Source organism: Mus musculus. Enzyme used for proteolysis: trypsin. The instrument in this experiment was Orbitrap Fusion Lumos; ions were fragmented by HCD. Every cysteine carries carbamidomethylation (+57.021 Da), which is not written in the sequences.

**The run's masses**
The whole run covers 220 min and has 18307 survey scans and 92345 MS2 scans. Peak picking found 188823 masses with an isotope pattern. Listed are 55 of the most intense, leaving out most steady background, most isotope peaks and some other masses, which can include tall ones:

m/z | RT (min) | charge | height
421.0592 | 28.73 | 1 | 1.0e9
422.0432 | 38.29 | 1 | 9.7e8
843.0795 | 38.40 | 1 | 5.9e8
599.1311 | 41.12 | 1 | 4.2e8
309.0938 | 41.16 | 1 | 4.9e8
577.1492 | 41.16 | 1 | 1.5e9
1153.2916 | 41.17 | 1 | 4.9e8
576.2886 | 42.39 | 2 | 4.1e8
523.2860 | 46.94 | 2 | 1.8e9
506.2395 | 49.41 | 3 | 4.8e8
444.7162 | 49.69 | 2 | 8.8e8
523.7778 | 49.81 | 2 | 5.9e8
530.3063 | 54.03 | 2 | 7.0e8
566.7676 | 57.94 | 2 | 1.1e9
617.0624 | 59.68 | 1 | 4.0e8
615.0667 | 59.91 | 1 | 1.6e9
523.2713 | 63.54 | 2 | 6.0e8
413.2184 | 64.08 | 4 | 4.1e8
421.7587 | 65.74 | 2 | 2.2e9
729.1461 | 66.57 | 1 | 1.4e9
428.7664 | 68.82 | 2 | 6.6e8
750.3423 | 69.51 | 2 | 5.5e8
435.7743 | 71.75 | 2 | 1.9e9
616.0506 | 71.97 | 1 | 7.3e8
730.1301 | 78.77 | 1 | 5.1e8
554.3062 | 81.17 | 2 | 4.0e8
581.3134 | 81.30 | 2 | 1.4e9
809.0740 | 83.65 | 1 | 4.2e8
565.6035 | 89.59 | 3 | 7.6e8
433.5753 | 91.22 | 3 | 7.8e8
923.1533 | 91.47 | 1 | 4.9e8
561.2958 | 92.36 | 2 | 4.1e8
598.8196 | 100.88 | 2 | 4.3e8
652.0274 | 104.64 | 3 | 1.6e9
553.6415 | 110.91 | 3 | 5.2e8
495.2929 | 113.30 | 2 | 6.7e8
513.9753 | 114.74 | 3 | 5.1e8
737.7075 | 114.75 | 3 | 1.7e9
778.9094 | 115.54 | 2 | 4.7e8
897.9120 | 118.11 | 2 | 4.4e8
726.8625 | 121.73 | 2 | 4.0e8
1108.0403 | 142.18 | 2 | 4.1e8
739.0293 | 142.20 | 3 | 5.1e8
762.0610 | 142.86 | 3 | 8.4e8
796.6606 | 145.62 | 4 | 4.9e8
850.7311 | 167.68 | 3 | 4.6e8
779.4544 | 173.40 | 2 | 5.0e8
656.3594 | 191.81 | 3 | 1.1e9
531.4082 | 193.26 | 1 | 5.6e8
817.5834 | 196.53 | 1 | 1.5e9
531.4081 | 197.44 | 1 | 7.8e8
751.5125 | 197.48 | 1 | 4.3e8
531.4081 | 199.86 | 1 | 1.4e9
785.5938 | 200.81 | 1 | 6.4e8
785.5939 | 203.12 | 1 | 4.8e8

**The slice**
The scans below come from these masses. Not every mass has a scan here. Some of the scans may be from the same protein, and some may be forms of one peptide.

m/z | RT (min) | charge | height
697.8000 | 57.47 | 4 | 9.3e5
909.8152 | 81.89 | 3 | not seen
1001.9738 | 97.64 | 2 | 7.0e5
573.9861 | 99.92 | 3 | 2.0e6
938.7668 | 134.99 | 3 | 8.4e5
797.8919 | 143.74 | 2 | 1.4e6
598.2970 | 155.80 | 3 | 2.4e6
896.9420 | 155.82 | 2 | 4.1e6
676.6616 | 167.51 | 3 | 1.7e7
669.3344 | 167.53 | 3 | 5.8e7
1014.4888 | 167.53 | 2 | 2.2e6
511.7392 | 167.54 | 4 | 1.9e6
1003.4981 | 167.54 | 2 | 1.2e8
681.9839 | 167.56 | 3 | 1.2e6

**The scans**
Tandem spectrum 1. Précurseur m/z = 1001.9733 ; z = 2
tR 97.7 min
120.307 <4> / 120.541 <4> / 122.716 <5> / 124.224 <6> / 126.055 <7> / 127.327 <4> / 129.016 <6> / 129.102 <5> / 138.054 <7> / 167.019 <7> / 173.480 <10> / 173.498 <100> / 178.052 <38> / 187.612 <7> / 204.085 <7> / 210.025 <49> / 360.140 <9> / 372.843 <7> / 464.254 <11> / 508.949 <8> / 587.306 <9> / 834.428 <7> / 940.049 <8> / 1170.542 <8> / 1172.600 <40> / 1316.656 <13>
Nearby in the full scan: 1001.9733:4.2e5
Proposed sequence: TEEAQQGSPGPSGALESMVK - 90%
From: Kinesin family member 13B (Kif13b, A0A286YCV9)
Fragment matches: 1172.60 y12, 1316.66 y14, 464.25 y4, 360.14 b3, 129.10 y1-H2O

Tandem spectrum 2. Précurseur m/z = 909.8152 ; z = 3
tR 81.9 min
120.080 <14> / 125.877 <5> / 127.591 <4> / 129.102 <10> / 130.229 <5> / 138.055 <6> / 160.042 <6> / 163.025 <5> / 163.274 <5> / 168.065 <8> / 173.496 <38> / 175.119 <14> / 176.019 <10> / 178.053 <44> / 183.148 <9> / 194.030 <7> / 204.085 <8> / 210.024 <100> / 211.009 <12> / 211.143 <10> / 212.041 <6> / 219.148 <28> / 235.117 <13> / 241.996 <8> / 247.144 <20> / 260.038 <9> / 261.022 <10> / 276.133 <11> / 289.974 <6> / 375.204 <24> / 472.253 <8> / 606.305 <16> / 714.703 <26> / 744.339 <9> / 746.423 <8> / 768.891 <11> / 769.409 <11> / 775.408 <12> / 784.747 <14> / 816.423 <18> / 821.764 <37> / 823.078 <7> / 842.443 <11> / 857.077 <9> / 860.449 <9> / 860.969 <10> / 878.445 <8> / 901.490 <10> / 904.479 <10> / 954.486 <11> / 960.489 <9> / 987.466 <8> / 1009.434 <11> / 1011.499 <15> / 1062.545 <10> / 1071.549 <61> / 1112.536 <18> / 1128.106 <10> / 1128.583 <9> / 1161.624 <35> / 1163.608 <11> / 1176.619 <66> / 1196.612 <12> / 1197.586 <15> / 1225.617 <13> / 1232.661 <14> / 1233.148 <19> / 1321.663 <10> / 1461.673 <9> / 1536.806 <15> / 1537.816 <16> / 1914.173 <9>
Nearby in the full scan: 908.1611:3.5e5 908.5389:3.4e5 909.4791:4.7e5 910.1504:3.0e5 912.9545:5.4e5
Proposed sequence: VFQPLPHENKPLTLSSYQTNKER via the M+1 peak - 99%
From: Cystatin-B (Cstb, Q62426)
Fragment matches: 1176.62 y20²⁺, 1071.55 y18²⁺, 219.15 a2, 375.20 b3, 247.14 b2, 1112.54 y9, 1537.82 y13 13C, 1536.81 y13, 784.75 y20³⁺, 120.08 immonium F, 175.12 y1, 1225.62 y10, 775.41 y6, 954.49 y16²⁺, 1062.55 b9, 1128.11 y19²⁺, 472.25 b4

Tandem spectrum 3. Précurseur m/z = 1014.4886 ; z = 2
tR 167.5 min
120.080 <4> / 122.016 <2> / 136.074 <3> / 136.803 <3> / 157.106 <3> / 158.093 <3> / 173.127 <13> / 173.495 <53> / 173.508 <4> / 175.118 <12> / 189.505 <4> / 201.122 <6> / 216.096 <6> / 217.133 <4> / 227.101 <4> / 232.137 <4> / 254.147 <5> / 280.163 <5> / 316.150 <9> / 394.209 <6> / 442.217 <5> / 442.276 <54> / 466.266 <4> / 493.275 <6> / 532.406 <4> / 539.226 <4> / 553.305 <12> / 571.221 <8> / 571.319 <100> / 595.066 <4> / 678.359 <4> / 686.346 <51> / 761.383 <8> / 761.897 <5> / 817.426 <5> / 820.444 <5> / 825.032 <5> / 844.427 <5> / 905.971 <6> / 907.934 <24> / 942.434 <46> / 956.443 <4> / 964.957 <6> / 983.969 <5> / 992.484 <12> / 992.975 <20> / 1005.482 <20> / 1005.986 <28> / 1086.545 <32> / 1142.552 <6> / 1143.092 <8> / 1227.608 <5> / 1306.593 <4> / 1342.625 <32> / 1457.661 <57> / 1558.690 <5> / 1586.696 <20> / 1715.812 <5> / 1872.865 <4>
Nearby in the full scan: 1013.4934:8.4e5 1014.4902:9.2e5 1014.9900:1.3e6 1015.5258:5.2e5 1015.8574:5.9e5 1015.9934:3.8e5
Proposed sequence: VNPTVFFDITADDEPLGR with a sodium ion in place of a proton (+21.982 Da); the site is not settled - 90%
From: Peptidyl-prolyl cis-trans isomerase A (Ppia, P17742)
Fragment matches: 571.32 y5, 1457.66 b13, 442.28 y4, 686.35 y6, 942.43 b8, 1342.63 b12, 1086.55 y10, 1005.99 precursor-NH3²⁺, 907.93 y16²⁺, 1005.48 precursor-H2O²⁺, 1586.70 b14, 173.13 int(TV-CO), 175.12 y1, 553.31 y5-H2O, 201.12 int(TV), 493.28 b5-H2O, 964.96 y17²⁺, 394.21 b4-H2O, 1227.61 b11, 232.14 y2, 956.44 y9-NH3, 120.08 immonium F, 227.10 int(EP), 158.09 y1-NH3

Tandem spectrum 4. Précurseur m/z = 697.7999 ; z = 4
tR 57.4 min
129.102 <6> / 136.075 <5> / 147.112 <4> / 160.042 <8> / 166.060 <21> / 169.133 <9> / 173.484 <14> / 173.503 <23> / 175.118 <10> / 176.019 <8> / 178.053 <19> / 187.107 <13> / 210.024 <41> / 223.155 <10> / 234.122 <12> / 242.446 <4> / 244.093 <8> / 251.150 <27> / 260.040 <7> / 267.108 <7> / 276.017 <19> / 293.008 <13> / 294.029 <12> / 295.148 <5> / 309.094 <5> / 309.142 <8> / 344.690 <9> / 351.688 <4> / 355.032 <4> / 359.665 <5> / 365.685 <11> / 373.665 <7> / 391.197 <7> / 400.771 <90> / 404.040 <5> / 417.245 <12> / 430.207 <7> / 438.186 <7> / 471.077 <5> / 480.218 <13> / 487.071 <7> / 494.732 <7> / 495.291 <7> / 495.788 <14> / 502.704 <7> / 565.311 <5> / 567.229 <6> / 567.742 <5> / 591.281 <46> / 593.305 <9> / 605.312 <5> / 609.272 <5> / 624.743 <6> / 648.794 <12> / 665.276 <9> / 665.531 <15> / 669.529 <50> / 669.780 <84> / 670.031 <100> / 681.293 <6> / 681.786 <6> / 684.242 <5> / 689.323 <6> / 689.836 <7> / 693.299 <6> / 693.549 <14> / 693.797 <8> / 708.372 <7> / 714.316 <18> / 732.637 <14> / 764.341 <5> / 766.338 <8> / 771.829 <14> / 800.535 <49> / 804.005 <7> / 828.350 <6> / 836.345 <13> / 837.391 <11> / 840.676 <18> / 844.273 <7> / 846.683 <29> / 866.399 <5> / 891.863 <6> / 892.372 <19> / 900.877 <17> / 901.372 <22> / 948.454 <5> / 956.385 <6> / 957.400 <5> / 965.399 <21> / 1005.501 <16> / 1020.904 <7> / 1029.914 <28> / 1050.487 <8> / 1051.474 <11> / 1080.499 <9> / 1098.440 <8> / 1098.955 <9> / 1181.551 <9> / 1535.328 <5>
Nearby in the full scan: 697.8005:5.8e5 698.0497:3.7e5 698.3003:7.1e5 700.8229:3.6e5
Proposed sequence: IHENVHEEEEDMDSYQDRDLER - 99%
From: Kinesin family member 13B (Kif13b, A0A286YCV9)
Fragment matches: 670.03 y21⁴⁺ 13C2, 669.78 y21⁴⁺ 13C, 669.53 y21⁴⁺, 591.28 y9²⁺, 846.68 y20³⁺, 1029.91 y16²⁺, 251.15 b2, 901.37 y14²⁺ 13C, 965.40 y15²⁺, 892.37 y21³⁺, 714.32 y11²⁺, 900.88 y14²⁺, 771.83 y12²⁺, 732.64 y17³⁺, 693.55 precursor-NH3⁴⁺, 836.35 y13²⁺, 480.22 int(HENV), 417.25 y3, 648.79 y10²⁺, 365.69 b6²⁺, 175.12 y1, 223.16 a2, 344.69 y5²⁺, 593.31 b5, 1181.55 y9, 1098.44 y17²⁺, 693.80 precursor-NH3⁴⁺ 13C, 494.73 b8²⁺, 1020.90 y16-H2O²⁺, 430.21 b7²⁺, 891.86 y14-H2O²⁺, 681.29 b11²⁺, 956.39 y15-H2O²⁺, 693.30 precursor-H2O⁴⁺, 136.08 immonium Y, 565.31 a5

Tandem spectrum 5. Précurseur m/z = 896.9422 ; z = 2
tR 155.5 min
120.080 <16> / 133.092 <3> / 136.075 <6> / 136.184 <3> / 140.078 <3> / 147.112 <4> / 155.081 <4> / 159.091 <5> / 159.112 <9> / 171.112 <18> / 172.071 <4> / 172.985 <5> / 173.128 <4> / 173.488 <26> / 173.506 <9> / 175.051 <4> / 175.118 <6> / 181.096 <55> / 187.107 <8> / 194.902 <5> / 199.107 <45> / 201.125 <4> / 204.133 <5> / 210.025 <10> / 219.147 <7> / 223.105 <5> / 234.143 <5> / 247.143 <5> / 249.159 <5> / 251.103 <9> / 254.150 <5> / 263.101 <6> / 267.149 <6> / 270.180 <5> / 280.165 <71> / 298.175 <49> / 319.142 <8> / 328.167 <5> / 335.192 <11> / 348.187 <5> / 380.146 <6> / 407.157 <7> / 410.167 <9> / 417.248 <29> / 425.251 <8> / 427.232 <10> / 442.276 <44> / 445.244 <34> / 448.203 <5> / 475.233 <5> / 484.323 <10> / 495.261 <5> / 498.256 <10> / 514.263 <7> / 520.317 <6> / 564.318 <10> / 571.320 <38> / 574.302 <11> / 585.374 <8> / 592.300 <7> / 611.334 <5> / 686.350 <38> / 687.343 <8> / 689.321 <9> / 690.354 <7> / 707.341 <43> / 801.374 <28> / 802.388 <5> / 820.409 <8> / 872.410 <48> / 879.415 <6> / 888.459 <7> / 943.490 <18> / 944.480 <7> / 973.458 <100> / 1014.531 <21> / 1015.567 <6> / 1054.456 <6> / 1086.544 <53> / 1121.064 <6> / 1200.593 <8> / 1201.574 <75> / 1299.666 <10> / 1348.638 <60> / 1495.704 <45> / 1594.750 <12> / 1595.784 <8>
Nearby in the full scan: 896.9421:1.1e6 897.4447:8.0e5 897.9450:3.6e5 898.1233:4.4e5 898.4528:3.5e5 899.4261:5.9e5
Relative to scan 3, the neutral mass is about 235.09 Da lighter. Shared peaks include scan 3's y1, y4, y5, y6 and y10. Shifted by that mass: scan 3's b8 to 707.34 (b6 here).
Proposed sequence: PTVFFDITADDEPLGR - 99%
From: Peptidyl-prolyl cis-trans isomerase A (Ppia, P17742)
Fragment matches: 973.46 y9, 1201.57 y11, 280.17 b3-H2O, 1348.64 y12, 181.10 b2-H2O, 1086.54 y10, 298.18 b3, 872.41 y8, 199.11 b2, 1495.70 y13, 442.28 y4, 707.34 b6, 571.32 y5, 686.35 y6, 445.24 b4, 417.25 a4, 801.37 y7, 171.11 a2, 120.08 immonium F, 574.30 b5-H2O, 427.23 b4-H2O, 410.17 int(FFD), 689.32 b6-H2O, 425.25 y4-NH3, 219.15 int(VF-CO), 175.12 y1, 263.10 int(FD), 247.14 int(VF), 495.26 int(TVFF), 270.18 a3, 201.13 int(TV), 173.13 int(TV-CO)

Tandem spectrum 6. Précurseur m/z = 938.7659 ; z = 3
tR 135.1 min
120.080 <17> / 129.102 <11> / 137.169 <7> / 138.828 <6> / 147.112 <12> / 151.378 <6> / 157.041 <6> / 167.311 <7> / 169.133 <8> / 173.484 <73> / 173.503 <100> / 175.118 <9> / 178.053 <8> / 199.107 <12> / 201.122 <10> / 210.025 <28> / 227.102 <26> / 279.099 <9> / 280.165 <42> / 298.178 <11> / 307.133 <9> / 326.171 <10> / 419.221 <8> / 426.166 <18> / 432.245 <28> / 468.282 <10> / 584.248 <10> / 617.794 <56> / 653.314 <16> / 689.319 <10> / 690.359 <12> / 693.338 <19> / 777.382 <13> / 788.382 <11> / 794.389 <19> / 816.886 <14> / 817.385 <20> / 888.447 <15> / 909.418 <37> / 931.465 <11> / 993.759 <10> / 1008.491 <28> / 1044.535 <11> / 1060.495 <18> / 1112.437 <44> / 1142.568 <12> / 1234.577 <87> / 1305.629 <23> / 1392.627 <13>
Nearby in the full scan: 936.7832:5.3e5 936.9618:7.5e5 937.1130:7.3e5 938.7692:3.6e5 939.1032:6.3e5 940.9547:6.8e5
Proposed sequence: YDFWDQQEPVTVAPEVDTSSSPTSK via the M+1 peak - 90%
From: Kinesin family member 13B (Kif13b, A0A286YCV9)
Fragment matches: 1234.58 y12, 617.79 y12²⁺, 1112.44 b8, 280.17 int(PVT-H2O), 909.42 y9, 432.25 y4, 1008.49 y10, 227.10 int(EP), 1305.63 y13, 794.39 y8, 693.34 y7, 426.17 b3, 120.08 immonium F, 653.31 y13²⁺, 147.11 y1, 199.11 int(PT), 129.10 y1-H2O, 298.18 int(PVT), 468.28 int(PVTVA), 326.17 int(EPV), 201.12 int(VT), 279.10 b2

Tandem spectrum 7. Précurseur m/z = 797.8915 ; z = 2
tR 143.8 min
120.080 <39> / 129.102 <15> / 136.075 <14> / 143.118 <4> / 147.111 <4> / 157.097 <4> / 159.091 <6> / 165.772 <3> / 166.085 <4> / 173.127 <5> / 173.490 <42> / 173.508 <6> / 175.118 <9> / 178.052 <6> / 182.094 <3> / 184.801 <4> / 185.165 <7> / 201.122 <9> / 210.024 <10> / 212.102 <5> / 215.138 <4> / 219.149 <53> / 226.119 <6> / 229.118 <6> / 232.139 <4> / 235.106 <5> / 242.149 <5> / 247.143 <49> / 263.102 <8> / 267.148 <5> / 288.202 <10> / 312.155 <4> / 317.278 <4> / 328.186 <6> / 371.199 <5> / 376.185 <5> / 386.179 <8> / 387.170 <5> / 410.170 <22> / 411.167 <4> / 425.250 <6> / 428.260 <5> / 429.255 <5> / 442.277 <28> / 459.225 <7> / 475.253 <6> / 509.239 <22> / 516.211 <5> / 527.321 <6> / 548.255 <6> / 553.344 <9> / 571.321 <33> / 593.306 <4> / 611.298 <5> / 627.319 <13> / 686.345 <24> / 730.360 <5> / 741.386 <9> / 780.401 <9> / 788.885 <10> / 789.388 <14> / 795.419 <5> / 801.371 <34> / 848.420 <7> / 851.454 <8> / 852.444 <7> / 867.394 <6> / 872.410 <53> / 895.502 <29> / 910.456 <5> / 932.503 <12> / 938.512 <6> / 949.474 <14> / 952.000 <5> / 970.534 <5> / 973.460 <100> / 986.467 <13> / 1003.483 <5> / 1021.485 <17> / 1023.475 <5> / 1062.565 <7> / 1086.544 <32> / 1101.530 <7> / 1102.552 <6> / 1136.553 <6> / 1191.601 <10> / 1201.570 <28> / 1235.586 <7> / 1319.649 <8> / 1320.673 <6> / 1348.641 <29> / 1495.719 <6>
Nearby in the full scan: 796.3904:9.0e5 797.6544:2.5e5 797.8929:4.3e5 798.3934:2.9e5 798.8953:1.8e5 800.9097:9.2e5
Compared with scan 5, this peptide measures about 198.10 Da lighter. Recurring here: scan 5's y6, y7, y8, y9, y10, y11, y12 and y13. Shifted by that mass: that scan's b4 to 247.14 (b2 here), b6 to 509.24 (b4 here).
Proposed sequence: VFFDITADDEPLGR - 99%
From: Peptidyl-prolyl cis-trans isomerase A (Ppia, P17742)
Fragment matches: 973.46 y9, 219.15 a2, 872.41 y8, 247.14 b2, 120.08 immonium F, 801.37 y7, 571.32 y5, 1086.54 y10, 1348.64 y12, 1201.57 y11, 442.28 y4, 686.35 y6, 410.17 int(FFD), 509.24 b4, 789.39 precursor-H2O²⁺ 13C, 788.89 precursor-H2O²⁺, 175.12 y1, 201.12 int(DI-CO), 263.10 int(FD), 425.25 y4-NH3, 229.12 int(DI), 1495.72 y13, 376.19 int(FDI), 235.11 int(FD-CO), 232.14 y2, 215.14 int(IT)

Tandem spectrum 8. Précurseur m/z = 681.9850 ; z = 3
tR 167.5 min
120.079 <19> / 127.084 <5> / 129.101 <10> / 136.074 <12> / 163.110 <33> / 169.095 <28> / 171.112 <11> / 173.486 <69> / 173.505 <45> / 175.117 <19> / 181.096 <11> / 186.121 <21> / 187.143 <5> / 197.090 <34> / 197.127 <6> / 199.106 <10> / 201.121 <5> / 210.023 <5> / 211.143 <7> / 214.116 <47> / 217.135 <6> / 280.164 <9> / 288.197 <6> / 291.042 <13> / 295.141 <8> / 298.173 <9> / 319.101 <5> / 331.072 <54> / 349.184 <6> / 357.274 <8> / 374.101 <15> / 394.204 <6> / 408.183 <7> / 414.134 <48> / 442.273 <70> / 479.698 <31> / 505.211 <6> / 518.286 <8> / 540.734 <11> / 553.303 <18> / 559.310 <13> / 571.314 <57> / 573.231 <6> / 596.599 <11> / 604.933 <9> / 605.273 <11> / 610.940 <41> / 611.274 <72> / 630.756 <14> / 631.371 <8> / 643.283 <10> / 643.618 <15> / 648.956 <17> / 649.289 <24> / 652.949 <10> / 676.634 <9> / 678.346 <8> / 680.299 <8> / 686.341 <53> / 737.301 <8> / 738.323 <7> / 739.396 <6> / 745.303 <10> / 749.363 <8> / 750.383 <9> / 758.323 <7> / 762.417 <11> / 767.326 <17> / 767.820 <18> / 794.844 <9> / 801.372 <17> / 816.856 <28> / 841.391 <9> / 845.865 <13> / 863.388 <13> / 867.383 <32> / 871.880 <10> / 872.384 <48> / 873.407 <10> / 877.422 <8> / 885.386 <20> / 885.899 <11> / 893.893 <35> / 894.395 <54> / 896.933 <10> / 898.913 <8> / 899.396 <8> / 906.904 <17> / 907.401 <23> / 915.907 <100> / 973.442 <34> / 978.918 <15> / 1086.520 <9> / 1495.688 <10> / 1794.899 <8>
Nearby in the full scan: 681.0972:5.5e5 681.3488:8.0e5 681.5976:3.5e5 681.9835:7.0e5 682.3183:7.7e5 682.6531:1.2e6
Compared with scan 3, the neutral mass is about 15.97 Da heavier. The peaks in common include scan 3's y1, y4, y5 and y6. Shifted by that mass, divided by the ion's charge: scan 3's y16²⁺ to 915.91.
Proposed sequence: VNPTVFFDITADDEPLGR, carrying a potassium ion in place of a proton (+37.956 Da) at an undetermined site - 90%
From: Peptidyl-prolyl cis-trans isomerase A (Ppia, P17742)
Fragment matches: 915.91 y16²⁺, 611.27 y16³⁺ 13C, 442.27 y4, 571.31 y5, 686.34 y6, 214.12 b2, 610.94 y16³⁺, 973.44 y9, 197.09 b2-NH3, 867.38 y15²⁺, 816.86 y14²⁺, 649.29 y17³⁺ 13C, 907.40 y16-NH3²⁺, 186.12 a2, 175.12 y1, 120.08 immonium F, 553.30 y5-H2O, 767.33 y13²⁺, 906.90 y16-H2O²⁺, 801.37 y7, 648.96 y17³⁺, 280.16 int(PTV-H2O), 1086.52 y10, 298.17 int(PTV), 758.32 y13-H2O²⁺, 394.20 b4-H2O

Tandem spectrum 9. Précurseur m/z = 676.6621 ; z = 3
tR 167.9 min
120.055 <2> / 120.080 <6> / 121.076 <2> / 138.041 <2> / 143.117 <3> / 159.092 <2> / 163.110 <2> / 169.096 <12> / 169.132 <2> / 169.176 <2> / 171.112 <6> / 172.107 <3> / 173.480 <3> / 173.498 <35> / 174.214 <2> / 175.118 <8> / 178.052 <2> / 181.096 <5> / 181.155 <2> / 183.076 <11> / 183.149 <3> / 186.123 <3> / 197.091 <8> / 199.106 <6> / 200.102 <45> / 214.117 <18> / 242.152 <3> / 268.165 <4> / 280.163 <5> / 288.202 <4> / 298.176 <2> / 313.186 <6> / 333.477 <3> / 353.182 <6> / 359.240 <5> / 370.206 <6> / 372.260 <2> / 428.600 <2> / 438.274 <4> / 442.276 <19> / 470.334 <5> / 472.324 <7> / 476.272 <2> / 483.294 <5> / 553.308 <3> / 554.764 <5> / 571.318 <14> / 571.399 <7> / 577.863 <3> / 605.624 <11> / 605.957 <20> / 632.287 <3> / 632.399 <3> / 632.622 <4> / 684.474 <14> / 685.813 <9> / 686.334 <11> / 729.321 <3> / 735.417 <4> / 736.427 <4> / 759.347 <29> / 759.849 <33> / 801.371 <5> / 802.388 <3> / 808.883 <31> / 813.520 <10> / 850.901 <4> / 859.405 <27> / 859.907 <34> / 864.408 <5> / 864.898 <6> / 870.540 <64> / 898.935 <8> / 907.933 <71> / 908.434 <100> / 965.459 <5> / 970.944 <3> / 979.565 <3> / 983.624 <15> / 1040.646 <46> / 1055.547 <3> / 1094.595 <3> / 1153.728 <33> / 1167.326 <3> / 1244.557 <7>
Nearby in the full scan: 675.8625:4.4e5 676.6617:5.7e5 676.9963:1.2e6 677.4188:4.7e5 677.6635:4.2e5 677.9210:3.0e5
Same neutral mass as scan 3, at another charge and at about the same time. The peaks in common include that scan's y1, y4, y5 and y16²⁺.
Proposed sequence: VNPTVFFDITADDEPLGR with a sodium ion in place of a proton (+21.982 Da); the site is not settled - 90%
From: Peptidyl-prolyl cis-trans isomerase A (Ppia, P17742)
Fragment matches: 908.43 y16²⁺ 13C, 907.93 y16²⁺, 859.91 y15²⁺ 13C, 759.85 y13²⁺ 13C, 808.88 y14²⁺, 759.35 y13²⁺, 859.41 y15²⁺, 605.96 y16³⁺ 13C, 442.28 y4, 214.12 b2, 571.32 y5, 605.62 y16³⁺, 685.81 y12²⁺, 898.94 y16-H2O²⁺, 175.12 y1, 197.09 b2-NH3, 120.08 immonium F, 801.37 y7, 280.16 int(PTV-H2O), 850.90 y15-NH3²⁺, 268.17 int(PLG), 553.31 y5-H2O, 729.32 int(PTVFFD(na)), 186.12 a2, 298.18 int(PTV)

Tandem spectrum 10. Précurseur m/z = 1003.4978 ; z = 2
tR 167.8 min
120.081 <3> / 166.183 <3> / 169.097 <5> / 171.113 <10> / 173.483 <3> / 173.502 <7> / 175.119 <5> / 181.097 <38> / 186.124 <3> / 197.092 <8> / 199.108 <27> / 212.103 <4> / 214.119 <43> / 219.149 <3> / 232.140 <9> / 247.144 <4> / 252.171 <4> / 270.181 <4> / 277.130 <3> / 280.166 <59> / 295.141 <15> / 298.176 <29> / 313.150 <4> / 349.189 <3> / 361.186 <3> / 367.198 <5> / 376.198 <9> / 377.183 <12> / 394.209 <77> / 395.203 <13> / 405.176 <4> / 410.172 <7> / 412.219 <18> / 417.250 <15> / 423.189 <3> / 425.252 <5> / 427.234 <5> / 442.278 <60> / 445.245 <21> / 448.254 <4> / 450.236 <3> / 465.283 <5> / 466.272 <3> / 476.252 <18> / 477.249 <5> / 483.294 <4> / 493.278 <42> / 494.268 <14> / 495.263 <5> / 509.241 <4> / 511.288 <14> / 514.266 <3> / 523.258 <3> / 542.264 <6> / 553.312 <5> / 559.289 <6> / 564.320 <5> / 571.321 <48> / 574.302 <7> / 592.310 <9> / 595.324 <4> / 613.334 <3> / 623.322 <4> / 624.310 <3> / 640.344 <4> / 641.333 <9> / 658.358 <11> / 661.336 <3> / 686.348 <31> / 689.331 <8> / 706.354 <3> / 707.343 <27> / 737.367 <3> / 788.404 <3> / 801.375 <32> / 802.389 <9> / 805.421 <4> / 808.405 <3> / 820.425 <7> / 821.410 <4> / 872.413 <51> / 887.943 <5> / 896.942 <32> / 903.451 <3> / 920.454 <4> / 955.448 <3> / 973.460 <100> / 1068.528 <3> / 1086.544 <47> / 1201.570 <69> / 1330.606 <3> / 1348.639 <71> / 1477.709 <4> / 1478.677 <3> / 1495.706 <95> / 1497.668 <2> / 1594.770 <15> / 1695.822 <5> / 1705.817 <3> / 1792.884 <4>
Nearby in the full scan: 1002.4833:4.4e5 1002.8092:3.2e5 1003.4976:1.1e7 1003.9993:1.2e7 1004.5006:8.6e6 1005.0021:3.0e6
Relative to scan 3, the neutral mass is about 21.98 Da lighter. Shared peaks include scan 3's y1, y2, y4, y5, y6 and y10. Moved by the same mass, divided by the ion's charge: scan 3's b8 to 920.45, y16²⁺ to 896.94.
Proposed sequence: VNPTVFFDITADDEPLGR - 99%
From: Peptidyl-prolyl cis-trans isomerase A (Ppia, P17742)
Fragment matches: 973.46 y9, 1495.71 y13, 394.21 b4-H2O, 1348.64 y12, 1201.57 y11, 442.28 y4, 280.17 int(PTV-H2O), 872.41 y8, 571.32 y5, 1086.54 y10, 214.12 b2, 493.28 b5-H2O, 181.10 int(PT-H2O), 801.38 y7, 896.94 y16²⁺, 686.35 y6, 298.18 int(PTV), 199.11 int(PT), 707.34 int(PTVFFD), 445.25 int(PTVF), 412.22 b4, 1594.77 y14, 295.14 int(NPT-H2O), 511.29 b5, 658.36 b6, 171.11 int(LG), 641.33 b6-NH3, 592.31 int(PTVFF), 232.14 y2, 197.09 b2-NH3, 410.17 int(FFD), 495.26 int(TVFF), 425.25 y4-NH3, 887.94 y16-H2O²⁺, 175.12 y1, 553.31 y5-H2O, 1695.82 y15, 1792.88 y16, 247.14 int(VF), 509.24 int(VFFD), 212.10 int(NP), 640.34 b6-H2O, 483.29 a5, 920.45 b8, 313.15 int(NPT), 805.42 b7, 1477.71 y13-H2O, 186.12 a2, 120.08 immonium F, 788.40 b7-NH3, 955.45 y9-H2O, 523.26 int(FFDI), 1068.53 y10-H2O, 219.15 int(VF-CO), 1478.68 y13-NH3

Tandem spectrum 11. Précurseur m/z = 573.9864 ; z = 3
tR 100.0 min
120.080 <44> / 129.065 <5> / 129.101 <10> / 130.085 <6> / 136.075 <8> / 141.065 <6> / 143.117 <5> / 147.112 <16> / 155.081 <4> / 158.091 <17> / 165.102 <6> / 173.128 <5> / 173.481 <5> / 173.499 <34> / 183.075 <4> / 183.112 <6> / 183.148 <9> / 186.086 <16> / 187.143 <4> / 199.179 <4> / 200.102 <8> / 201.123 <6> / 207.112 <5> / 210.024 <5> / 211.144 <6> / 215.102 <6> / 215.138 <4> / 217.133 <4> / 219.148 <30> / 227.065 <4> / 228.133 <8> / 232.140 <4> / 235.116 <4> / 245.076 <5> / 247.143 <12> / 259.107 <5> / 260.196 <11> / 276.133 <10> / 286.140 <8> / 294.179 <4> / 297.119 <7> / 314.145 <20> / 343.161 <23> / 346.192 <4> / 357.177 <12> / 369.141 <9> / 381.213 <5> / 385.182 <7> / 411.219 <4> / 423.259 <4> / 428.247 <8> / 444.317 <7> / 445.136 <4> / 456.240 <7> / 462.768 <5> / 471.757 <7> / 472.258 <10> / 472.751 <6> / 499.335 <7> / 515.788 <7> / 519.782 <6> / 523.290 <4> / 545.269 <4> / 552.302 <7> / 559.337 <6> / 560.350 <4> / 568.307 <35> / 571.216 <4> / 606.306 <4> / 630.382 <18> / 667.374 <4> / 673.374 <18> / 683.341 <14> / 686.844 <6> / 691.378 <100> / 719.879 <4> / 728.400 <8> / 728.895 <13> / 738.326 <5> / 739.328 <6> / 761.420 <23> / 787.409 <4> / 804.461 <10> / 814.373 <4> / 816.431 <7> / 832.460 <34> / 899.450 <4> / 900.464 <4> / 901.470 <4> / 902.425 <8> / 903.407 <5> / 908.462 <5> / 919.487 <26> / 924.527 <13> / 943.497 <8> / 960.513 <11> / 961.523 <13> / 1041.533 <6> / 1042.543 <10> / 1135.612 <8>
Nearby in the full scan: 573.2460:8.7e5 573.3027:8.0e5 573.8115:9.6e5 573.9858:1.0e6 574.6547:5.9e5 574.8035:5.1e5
Proposed sequence: VFQPLPHENKPLTLS - 65%; or none of these - 35%
From: Cystatin-B (Cstb, Q62426), if the peptide is right
Fragment matches: 120.08 immonium F, 568.31 y10²⁺, 219.15 a2, 673.37 y12²⁺, 728.90 y13-NH3²⁺, 247.14 b2, 472.26 b4, 1135.61 y10, 728.40 y13-H2O²⁺, 201.12 y2-H2O, 519.78 y9²⁺

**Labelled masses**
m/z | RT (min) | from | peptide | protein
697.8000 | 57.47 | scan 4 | IHENVHEEEEDMDSYQDRDLER | Kif13b
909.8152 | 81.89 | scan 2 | VFQPLPHENKPLTLSSYQTNKER via the M+1 peak | Cstb
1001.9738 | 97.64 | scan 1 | TEEAQQGSPGPSGALESMVK | Kif13b
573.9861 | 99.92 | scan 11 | VFQPLPHENKPLTLS (uncertain) | Cstb, if the peptide is right
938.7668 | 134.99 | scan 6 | YDFWDQQEPVTVAPEVDTSSSPTSK via the M+1 peak | Kif13b
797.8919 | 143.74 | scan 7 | VFFDITADDEPLGR | Ppia
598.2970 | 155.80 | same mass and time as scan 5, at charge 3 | PTVFFDITADDEPLGR | Ppia
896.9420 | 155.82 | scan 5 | PTVFFDITADDEPLGR | Ppia
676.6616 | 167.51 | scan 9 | VNPTVFFDITADDEPLGR + a sodium ion in place of a proton (+21.982 Da) (site open) | Ppia
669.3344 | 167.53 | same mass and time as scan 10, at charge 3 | VNPTVFFDITADDEPLGR | Ppia
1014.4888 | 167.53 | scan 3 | VNPTVFFDITADDEPLGR + a sodium ion in place of a proton (+21.982 Da) (site open) | Ppia
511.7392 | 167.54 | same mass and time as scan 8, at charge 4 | VNPTVFFDITADDEPLGR plus a potassium ion in place of a proton (+37.956 Da), site not determined | Ppia
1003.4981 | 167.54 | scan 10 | VNPTVFFDITADDEPLGR | Ppia
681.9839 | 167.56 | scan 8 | VNPTVFFDITADDEPLGR + a potassium ion in place of a proton (+37.956 Da) (site open) | Ppia

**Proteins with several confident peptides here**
- Scans 1, 4 and 6: 3 peptides of Kinesin family member 13B (Kif13b, A0A286YCV9). These scans cover residues 892-916, 1069-1090 and 1505-1524 of its 1847 residues.
- Scans 3, 5, 7, 8, 9 and 10: 3 peptides of Peptidyl-prolyl cis-trans isomerase A (Ppia, P17742). These scans cover residues 2-19 of its 164 residues.